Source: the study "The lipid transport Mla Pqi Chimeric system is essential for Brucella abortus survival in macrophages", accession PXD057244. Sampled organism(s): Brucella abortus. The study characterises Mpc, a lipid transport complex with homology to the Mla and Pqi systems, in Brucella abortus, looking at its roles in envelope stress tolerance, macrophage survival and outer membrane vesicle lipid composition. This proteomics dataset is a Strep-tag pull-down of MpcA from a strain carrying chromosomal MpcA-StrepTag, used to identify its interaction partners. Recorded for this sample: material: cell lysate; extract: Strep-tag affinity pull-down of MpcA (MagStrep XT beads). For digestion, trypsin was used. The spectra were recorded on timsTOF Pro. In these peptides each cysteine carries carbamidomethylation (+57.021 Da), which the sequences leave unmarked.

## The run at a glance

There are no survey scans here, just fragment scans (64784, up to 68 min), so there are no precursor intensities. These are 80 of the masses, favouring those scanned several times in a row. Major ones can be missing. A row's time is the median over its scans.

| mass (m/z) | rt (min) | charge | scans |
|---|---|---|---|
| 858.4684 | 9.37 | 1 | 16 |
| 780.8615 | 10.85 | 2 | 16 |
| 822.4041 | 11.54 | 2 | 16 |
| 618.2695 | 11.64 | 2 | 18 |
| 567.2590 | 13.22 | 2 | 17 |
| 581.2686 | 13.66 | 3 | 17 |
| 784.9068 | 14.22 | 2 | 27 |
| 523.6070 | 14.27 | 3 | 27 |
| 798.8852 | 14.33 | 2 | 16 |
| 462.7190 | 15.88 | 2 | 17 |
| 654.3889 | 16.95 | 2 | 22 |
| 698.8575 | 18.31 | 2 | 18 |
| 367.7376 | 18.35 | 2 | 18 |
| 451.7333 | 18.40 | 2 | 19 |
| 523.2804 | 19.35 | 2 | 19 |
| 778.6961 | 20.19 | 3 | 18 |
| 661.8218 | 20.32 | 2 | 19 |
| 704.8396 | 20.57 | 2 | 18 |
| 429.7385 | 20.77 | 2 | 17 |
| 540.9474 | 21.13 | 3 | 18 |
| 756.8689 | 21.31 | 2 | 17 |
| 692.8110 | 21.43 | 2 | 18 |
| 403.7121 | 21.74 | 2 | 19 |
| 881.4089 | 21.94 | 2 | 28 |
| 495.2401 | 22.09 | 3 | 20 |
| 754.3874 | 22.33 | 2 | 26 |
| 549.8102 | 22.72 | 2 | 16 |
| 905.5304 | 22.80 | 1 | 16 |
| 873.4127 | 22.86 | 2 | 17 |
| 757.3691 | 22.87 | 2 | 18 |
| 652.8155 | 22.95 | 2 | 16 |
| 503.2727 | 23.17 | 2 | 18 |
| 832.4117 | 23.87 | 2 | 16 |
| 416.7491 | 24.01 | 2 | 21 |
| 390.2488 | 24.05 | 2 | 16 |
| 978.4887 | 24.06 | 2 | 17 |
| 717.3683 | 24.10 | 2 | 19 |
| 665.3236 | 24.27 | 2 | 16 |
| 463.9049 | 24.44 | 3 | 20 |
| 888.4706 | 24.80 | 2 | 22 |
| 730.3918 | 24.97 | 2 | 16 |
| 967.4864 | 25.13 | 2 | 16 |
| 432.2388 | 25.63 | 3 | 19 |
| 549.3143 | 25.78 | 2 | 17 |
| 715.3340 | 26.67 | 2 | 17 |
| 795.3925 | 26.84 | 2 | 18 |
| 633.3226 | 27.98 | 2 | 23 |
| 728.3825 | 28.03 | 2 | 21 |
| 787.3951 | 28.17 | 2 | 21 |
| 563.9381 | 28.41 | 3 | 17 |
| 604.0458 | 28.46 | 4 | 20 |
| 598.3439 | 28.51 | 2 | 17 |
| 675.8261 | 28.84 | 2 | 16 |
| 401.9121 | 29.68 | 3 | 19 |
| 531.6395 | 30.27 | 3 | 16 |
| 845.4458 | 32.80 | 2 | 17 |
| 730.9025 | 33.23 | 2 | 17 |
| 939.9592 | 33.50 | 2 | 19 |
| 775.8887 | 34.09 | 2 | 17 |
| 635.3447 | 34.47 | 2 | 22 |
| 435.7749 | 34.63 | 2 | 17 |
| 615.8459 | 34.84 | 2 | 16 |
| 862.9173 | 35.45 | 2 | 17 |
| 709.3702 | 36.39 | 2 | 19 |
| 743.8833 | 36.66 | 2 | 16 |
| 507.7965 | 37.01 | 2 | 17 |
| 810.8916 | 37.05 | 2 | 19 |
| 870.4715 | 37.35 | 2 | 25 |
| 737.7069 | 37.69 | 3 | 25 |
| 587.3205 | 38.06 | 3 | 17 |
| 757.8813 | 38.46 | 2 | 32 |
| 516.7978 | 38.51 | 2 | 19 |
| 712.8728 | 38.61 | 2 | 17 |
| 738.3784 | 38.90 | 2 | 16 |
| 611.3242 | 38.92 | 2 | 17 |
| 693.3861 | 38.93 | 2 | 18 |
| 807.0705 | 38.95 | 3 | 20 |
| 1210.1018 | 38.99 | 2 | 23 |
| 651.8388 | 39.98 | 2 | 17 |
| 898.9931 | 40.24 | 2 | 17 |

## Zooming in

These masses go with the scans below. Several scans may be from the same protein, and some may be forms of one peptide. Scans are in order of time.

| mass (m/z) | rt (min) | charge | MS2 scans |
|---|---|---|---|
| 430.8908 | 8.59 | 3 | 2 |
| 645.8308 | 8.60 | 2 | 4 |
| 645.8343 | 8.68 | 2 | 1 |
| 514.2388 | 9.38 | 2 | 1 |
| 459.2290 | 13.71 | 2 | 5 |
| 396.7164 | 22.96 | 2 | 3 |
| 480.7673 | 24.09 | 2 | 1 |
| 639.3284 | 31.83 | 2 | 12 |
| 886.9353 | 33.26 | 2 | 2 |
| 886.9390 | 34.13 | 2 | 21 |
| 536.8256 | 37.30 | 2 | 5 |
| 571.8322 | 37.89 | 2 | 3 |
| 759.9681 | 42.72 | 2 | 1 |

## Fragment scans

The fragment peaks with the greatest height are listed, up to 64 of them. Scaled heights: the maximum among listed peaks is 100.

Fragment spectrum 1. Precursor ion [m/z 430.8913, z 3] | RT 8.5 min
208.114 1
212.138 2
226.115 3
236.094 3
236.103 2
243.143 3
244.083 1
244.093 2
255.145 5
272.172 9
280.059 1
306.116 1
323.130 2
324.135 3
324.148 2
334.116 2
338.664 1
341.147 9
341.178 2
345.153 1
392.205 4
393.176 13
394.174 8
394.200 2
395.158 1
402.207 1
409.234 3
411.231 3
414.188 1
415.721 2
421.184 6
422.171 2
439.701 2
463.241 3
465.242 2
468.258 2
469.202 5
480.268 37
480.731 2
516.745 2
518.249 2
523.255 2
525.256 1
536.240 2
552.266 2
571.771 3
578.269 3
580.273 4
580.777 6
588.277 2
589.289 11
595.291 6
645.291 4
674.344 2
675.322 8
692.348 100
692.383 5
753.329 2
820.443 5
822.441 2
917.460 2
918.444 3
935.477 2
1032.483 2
Candidate: IGADNKPDAHPR
Reliability: 0.99
Matched peaks: 692.348 -> y6, 480.268 -> y4, 589.289 -> y11²⁺, 272.172 -> y2, 675.322 -> y6-NH3, 595.291 -> y5, 421.184 -> internal PDAH, 580.777 -> y11-NH3²⁺, 820.443 -> y7, 255.145 -> y2-NH3, 392.205 -> y3-NH3, 578.269 -> y5-NH3, 463.241 -> y4-NH3, 409.234 -> y3, 243.143 -> internal NK, 516.745 -> y9-NH3²⁺, 674.344 -> y6-H2O, 917.460 -> y8-NH3, 1032.483 -> y9-NH3, 244.093 -> internal GAD, 552.266 -> y10-NH3²⁺, 525.256 -> y9²⁺

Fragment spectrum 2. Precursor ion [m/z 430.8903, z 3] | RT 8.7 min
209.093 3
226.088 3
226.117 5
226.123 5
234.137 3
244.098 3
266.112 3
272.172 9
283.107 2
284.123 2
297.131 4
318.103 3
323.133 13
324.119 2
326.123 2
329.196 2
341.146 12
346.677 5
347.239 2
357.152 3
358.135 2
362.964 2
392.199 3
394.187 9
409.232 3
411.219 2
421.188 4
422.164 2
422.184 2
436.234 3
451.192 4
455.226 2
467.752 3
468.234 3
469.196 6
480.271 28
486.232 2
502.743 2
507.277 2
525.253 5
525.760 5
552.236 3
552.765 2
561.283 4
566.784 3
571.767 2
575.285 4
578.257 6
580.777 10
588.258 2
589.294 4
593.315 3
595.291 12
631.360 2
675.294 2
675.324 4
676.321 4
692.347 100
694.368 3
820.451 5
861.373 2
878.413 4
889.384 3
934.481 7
Same precursor as scan 1 and at about the same time. Shared peaks include scan 1's y2, y3, y4, y5, y6, y7, y9²⁺ and y11²⁺.
Candidate: IGADNKPDAHPR
Reliability: 0.99
Matched peaks: 692.347 -> y6, 480.271 -> y4, 595.291 -> y5, 580.777 -> y11-NH3²⁺, 272.172 -> y2, 934.481 -> y8, 578.257 -> y5-NH3, 346.677 -> y6²⁺, 525.253 -> y9²⁺, 820.451 -> y7, 589.294 -> y11²⁺, 675.324 -> y6-NH3, 392.199 -> y3-NH3, 467.752 -> y8²⁺, 409.232 -> y3, 284.123 -> internal PDA, 455.226 -> internal DNKP, 358.135 -> internal GADN

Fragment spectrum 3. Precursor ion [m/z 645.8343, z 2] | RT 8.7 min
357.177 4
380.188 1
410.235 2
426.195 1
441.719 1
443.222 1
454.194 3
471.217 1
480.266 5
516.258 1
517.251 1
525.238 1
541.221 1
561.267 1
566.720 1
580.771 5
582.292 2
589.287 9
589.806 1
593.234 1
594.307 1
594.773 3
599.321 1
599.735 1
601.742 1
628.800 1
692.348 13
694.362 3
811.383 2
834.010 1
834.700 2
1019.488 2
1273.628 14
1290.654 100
Same neutral mass as scan 1, at another charge and at about the same time. Shared peaks include that scan's y4, y6 and y11²⁺.
Candidate: IGADNKPDAHPR
Reliability: 0.99
Matched peaks: 1290.654 -> precursor, 692.348 -> y6, 589.287 -> y11²⁺, 480.266 -> y4, 580.771 -> y11-NH3²⁺, 357.177 -> b4, 454.194 -> b5-NH3, 1019.488 -> b10, 582.292 -> b6-NH3, 811.383 -> b8, 441.719 -> b9²⁺, 443.222 -> a5, 516.258 -> y9-H2O²⁺, 599.321 -> b6, 471.217 -> b5

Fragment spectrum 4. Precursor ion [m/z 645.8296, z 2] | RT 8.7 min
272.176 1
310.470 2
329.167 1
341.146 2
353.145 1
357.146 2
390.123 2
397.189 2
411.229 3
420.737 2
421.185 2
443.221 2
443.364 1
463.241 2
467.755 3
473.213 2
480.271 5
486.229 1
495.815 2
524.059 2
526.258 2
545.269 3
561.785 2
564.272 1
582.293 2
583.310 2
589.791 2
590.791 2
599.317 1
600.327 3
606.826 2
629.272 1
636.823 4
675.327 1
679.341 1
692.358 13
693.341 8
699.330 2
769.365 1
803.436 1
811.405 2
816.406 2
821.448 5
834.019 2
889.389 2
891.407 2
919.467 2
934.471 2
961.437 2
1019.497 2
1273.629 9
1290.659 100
Same neutral mass as scan 2, at another charge and at about the same time. Shared peaks include scan 2's y2, y4, y6, y8 and y8²⁺.
Candidate: IGADNKPDAHPR
Reliability: 0.90
Matched peaks: 692.358 -> y6, 480.271 -> y4, 636.823 -> precursor-H2O²⁺, 467.755 -> y8²⁺, 1019.497 -> b10, 811.405 -> b8, 397.189 -> b8-H2O²⁺, 934.471 -> y8, 582.293 -> b6-NH3, 463.241 -> y4-NH3, 599.317 -> b6, 679.341 -> b7-NH3, 272.176 -> y2, 803.436 -> y7-NH3, 675.327 -> y6-NH3

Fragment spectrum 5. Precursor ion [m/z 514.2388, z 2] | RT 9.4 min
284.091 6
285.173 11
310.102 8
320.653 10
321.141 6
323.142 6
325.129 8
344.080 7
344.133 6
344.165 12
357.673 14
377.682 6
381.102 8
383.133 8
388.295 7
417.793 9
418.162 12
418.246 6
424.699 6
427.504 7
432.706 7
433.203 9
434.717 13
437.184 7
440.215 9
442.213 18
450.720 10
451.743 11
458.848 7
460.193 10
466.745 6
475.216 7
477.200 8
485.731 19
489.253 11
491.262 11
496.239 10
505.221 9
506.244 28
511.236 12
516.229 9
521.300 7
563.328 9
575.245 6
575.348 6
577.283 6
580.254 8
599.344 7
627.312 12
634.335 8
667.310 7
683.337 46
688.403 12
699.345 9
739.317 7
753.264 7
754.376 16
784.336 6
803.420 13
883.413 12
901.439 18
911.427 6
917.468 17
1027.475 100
Candidate: GSEAGHWQR
Reliability: 0.99
Matched peaks: 1027.475 -> precursor, 683.337 -> y5, 485.731 -> y8²⁺, 442.213 -> y7²⁺, 754.376 -> y6, 883.413 -> y7, 489.253 -> y3, 433.203 -> y7-H2O²⁺

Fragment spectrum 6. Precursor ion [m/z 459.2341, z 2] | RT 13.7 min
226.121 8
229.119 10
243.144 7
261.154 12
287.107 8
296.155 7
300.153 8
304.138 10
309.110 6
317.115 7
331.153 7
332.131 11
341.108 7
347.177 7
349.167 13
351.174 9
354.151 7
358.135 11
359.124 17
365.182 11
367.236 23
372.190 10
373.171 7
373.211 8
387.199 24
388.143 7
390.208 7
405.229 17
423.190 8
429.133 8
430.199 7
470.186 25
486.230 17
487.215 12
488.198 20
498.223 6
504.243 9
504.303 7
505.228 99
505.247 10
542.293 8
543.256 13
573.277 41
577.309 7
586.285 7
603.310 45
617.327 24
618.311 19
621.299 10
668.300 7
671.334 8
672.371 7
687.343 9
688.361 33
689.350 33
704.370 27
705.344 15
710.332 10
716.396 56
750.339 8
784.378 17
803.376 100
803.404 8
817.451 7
Candidate: no confident match

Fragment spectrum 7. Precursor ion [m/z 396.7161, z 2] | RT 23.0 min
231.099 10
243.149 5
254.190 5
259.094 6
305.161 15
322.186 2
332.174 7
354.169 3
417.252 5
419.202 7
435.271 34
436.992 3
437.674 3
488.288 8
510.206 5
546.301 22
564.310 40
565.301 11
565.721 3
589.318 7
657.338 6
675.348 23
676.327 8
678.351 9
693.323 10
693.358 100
Candidate: unknown

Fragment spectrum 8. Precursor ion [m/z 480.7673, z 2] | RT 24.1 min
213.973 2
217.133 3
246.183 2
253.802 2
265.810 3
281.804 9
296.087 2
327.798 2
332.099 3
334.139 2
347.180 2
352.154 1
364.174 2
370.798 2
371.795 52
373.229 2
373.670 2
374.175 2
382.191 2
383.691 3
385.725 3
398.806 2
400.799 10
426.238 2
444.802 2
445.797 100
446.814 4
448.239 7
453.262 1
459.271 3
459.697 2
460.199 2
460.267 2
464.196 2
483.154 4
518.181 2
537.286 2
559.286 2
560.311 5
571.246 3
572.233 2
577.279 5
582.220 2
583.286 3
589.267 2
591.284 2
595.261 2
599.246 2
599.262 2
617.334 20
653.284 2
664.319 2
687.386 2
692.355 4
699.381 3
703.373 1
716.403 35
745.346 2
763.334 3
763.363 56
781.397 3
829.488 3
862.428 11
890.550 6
Candidate: MIVGTGNLR
Reliability: 0.99
Matched peaks: 716.403 -> y7, 617.334 -> y6, 560.311 -> y5, 217.133 -> a2, 459.271 -> y4, 829.488 -> y8, 699.381 -> y7-NH3, 559.286 -> b6
Apparently also in the isolation window: VVWEDSVK, charge 2, m/z 481.25; its peaks: 448.239 -> y4, 577.279 -> y5, 763.363 -> y6, 862.428 -> y7

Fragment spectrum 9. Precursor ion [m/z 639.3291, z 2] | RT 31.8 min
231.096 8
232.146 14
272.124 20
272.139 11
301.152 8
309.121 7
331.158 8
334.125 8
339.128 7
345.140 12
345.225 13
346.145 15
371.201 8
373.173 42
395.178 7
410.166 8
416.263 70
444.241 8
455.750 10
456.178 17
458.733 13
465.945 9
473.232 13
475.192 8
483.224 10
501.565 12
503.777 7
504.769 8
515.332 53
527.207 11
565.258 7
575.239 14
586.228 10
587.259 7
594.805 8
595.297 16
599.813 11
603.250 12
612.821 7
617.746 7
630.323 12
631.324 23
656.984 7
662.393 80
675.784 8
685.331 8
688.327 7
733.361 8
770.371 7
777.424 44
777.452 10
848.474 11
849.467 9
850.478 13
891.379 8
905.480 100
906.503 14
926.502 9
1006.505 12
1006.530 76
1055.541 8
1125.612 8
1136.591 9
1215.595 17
Candidate: AAETGADFVALGR
Reliability: 0.99
Matched peaks: 905.480 -> y9, 662.393 -> y6, 1006.530 -> y10, 416.263 -> y4, 515.332 -> y5, 777.424 -> y7, 373.173 -> b4, 272.124 -> b3, 595.297 -> y12-NH3²⁺, 345.225 -> y3, 345.140 -> internal TGAD, 630.323 -> precursor-H2O²⁺, 848.474 -> y8, 483.224 -> b6-H2O, 231.096 -> internal ET, 444.241 -> y9-H2O²⁺, 594.805 -> y12-H2O²⁺, 503.777 -> y10²⁺

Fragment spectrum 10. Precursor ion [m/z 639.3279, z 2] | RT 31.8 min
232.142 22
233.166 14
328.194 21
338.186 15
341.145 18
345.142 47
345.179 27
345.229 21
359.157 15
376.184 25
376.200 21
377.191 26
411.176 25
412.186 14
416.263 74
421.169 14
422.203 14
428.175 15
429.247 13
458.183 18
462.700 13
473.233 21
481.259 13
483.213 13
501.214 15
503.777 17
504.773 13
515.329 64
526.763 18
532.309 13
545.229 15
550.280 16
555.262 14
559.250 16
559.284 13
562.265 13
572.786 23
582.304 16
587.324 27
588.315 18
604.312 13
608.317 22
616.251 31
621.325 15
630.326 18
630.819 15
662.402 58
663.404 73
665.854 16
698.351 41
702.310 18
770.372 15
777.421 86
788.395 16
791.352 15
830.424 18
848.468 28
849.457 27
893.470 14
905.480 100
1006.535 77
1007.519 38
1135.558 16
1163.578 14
The same precursor as scan 9 and at about the same time. The peaks in common include that scan's y4, y5, y6, y7, y8, y9, y10 and y10²⁺.
Candidate: AAETGADFVALGR
Reliability: 0.99
Matched peaks: 905.480 -> y9, 777.421 -> y7, 1006.535 -> y10, 416.263 -> y4, 515.329 -> y5, 662.402 -> y6, 345.142 -> internal TGAD, 616.251 -> b7, 848.468 -> y8, 232.142 -> y2, 345.229 -> y3, 328.194 -> y3-NH3, 630.326 -> precursor-H2O²⁺, 503.777 -> y10²⁺, 1135.558 -> y11, 359.157 -> internal AETG, 630.819 -> precursor-NH3²⁺, 412.186 -> b5-H2O, 483.213 -> b6-H2O, 559.284 -> y11-H2O²⁺

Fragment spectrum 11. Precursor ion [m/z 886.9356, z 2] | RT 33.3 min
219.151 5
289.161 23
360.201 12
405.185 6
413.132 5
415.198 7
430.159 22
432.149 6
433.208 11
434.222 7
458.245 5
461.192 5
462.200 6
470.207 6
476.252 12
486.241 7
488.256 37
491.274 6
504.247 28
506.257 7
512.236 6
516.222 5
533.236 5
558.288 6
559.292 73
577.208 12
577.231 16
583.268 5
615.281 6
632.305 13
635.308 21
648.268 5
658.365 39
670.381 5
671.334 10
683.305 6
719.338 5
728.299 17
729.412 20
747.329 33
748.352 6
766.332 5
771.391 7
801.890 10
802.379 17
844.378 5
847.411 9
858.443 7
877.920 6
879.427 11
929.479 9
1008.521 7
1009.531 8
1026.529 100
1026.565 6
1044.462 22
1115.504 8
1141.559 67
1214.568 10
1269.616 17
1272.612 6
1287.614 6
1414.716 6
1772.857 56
Candidate: AVFDAQDPAEAVAQANR
Reliability: 0.99
Matched peaks: 1026.529 -> y10, 559.292 -> y5, 1141.559 -> y11, 1772.857 -> precursor, 658.365 -> y6, 488.256 -> y4, 747.329 -> b7, 504.247 -> b5, 289.161 -> y2, 430.159 -> internal DAQD, 1044.462 -> b10, 635.308 -> y12²⁺, 729.412 -> y7, 1269.616 -> y12, 632.305 -> b6, 360.201 -> y3, 476.252 -> a5, 433.208 -> b4, 1214.568 -> b12, 801.890 -> y15²⁺, 929.479 -> y9, 1115.504 -> b11, 1009.531 -> y10-H2O M+1, 858.443 -> y8, 1008.521 -> y10-H2O, 486.241 -> b5-H2O, 415.198 -> b4-H2O, 462.200 -> internal FDAQ, 615.281 -> b6-NH3, 877.920 -> precursor-H2O²⁺, 719.338 -> y14-H2O²⁺, 844.378 -> b8

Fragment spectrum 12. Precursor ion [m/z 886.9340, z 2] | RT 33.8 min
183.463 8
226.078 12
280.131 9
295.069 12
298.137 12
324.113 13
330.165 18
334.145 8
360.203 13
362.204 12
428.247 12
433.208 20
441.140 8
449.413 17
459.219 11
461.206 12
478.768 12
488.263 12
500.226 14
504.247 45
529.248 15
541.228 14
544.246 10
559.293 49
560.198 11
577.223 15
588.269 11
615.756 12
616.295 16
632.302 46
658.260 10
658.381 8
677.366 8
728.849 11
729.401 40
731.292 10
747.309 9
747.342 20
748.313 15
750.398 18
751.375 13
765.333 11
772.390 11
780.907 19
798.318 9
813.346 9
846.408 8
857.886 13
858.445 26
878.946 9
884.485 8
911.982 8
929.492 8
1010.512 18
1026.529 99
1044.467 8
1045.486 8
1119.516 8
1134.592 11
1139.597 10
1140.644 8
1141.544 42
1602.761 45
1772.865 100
Same precursor as scan 11. The peaks in common include scan 11's y3, y4, y5, y7, y8, y9, y10 and y11.
Candidate: AVFDAQDPAEAVAQANR
Reliability: 0.99
Matched peaks: 1772.865 -> precursor, 1026.529 -> y10, 559.293 -> y5, 632.302 -> b6, 1602.761 -> y15, 504.247 -> b5, 1141.544 -> y11, 729.401 -> y7, 858.445 -> y8, 433.208 -> b4, 747.342 -> b7, 360.203 -> y3, 488.263 -> y4, 929.492 -> y9, 1044.467 -> b10

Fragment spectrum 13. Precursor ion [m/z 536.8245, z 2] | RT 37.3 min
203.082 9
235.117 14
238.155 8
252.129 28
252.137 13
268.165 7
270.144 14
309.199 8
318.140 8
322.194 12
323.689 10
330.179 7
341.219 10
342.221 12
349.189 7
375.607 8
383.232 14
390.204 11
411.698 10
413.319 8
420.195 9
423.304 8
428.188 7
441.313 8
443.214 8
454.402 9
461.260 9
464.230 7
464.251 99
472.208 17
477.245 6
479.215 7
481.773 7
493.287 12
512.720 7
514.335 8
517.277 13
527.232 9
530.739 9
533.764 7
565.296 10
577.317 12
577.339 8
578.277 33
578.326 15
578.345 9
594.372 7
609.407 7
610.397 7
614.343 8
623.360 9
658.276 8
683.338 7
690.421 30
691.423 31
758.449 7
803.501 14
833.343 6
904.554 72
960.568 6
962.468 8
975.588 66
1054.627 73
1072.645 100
Candidate: PATLLIPGYK
Reliability: 0.99
Matched peaks: 1072.645 -> precursor, 464.251 -> y4, 904.554 -> y8, 975.588 -> y9, 690.421 -> y6, 803.501 -> y7, 270.144 -> b3, 383.232 -> b4, 252.137 -> b3-H2O, 577.339 -> y5, 609.407 -> b6, 349.189 -> y3-H2O, 268.165 -> internal IPG

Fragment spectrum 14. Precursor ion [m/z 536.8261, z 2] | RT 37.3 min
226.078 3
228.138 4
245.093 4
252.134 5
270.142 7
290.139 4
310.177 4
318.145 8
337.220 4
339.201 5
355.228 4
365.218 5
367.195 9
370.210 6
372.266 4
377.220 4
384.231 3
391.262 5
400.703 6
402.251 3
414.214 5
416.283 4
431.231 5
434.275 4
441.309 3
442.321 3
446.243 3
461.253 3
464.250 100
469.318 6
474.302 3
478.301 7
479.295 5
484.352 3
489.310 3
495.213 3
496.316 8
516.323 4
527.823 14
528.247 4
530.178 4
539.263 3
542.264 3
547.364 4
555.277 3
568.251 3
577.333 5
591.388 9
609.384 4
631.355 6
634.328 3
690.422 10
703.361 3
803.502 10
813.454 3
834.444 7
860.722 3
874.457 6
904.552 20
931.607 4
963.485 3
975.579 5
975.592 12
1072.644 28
The same precursor as scan 13 and at about the same time. The peaks in common include that scan's b3, y4, y5, y6, y7, y8 and y9.
Candidate: PATLLIPGYK
Reliability: 0.99
Matched peaks: 464.250 -> y4, 1072.644 -> precursor, 904.552 -> y8, 527.823 -> precursor-H2O²⁺, 975.592 -> y9, 803.502 -> y7, 690.422 -> y6, 367.195 -> y3, 591.388 -> b6-H2O, 318.145 -> internal PGY, 496.316 -> b5, 478.301 -> b5-H2O, 270.142 -> b3, 365.218 -> b4-H2O, 252.134 -> b3-H2O, 577.333 -> y5, 479.295 -> y9-H2O²⁺, 431.231 -> internal IPGY, 310.177 -> y2, 402.251 -> y7²⁺, 446.243 -> y4-H2O, 441.309 -> internal TLLI

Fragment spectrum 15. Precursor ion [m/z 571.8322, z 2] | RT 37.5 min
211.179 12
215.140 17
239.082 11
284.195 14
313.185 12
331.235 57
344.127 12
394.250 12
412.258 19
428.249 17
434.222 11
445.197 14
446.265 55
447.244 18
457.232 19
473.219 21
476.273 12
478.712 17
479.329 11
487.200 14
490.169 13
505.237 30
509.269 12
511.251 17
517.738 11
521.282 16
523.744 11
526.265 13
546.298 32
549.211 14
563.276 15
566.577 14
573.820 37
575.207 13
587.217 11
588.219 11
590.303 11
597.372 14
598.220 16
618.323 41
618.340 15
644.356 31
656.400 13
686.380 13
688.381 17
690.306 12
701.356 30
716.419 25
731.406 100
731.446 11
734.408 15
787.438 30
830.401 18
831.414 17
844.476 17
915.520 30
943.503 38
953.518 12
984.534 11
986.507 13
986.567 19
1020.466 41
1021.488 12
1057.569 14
Candidate: GVAALILNDTR
Reliability: 0.99
Matched peaks: 731.406 -> y6, 618.323 -> y5, 505.237 -> y4, 915.520 -> y8, 412.258 -> b5, 986.567 -> y9, 844.476 -> y7, 394.250 -> b5-H2O

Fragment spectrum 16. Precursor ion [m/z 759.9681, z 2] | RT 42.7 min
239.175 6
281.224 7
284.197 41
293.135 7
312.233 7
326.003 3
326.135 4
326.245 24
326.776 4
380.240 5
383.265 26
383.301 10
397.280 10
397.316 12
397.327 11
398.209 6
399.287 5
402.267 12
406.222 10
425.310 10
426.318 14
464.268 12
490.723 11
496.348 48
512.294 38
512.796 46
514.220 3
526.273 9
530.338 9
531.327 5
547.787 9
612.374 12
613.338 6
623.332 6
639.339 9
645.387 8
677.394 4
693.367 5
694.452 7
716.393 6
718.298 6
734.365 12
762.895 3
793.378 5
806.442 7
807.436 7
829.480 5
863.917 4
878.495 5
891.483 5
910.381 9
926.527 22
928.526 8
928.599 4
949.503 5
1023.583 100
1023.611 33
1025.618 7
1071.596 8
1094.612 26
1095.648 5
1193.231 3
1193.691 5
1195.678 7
Candidate: IVLVAPPIADGAALAK
Reliability: 0.99
Matched peaks: 1023.583 -> y11, 496.348 -> b5, 512.796 -> y11²⁺ M+1, 284.197 -> internal LVA, 512.294 -> y11²⁺, 383.265 -> internal VLVA, 1094.612 -> y12, 326.245 -> b3, 926.527 -> y10, 397.316 -> a4, 402.267 -> y4, 425.310 -> b4, 530.338 -> y6, 645.387 -> y14-NH3²⁺, 716.393 -> y8, 1193.691 -> y13, 829.480 -> y9

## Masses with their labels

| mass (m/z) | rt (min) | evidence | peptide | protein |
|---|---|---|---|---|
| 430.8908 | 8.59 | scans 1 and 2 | IGADNKPDAHPR | Hypothetical thiamine-phosphate pyrophosphorylase (Q57BH3) |
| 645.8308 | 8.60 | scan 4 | IGADNKPDAHPR | Hypothetical thiamine-phosphate pyrophosphorylase (Q57BH3) |
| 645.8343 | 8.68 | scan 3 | IGADNKPDAHPR | Hypothetical thiamine-phosphate pyrophosphorylase (Q57BH3) |
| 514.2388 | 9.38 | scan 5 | GSEAGHWQR | Serine hydrolase family protein (Q2YQF6) |
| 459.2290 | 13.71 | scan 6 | no label | - |
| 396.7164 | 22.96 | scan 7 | no label | - |
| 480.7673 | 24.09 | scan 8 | MIVGTGNLR | Hypothetical thiamine-phosphate pyrophosphorylase (Q57BH3) |
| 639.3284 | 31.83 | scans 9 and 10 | AAETGADFVALGR | Hypothetical thiamine-phosphate pyrophosphorylase (Q57BH3) |
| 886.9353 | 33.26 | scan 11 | AVFDAQDPAEAVAQANR | Hypothetical thiamine-phosphate pyrophosphorylase (Q57BH3) |
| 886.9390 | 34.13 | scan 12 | AVFDAQDPAEAVAQANR | Hypothetical thiamine-phosphate pyrophosphorylase (Q57BH3) |
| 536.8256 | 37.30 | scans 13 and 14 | PATLLIPGYK | Serine hydrolase family protein (Q2YQF6) |
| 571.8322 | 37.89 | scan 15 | GVAALILNDTR | Hypothetical thiamine-phosphate pyrophosphorylase (Q57BH3) |
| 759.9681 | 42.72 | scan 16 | IVLVAPPIADGAALAK | Hypothetical thiamine-phosphate pyrophosphorylase (Q57BH3) |

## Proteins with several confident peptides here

- Scans 1, 2, 3, 4, 8, 9, 10, 11, 12, 15 and 16: 6 peptides of Hypothetical thiamine-phosphate pyrophosphorylase (BruAb1_1692, Q57BH3). These scans cover residues 15-30, 71-81, 111-119, 140-151 and 181-210 of its 221 residues.
- Scans 5, 13 and 14: 2 peptides of Serine hydrolase family protein (BAB1_1347, Q2YQF6). These scans cover residues 2-20 of its 104 residues.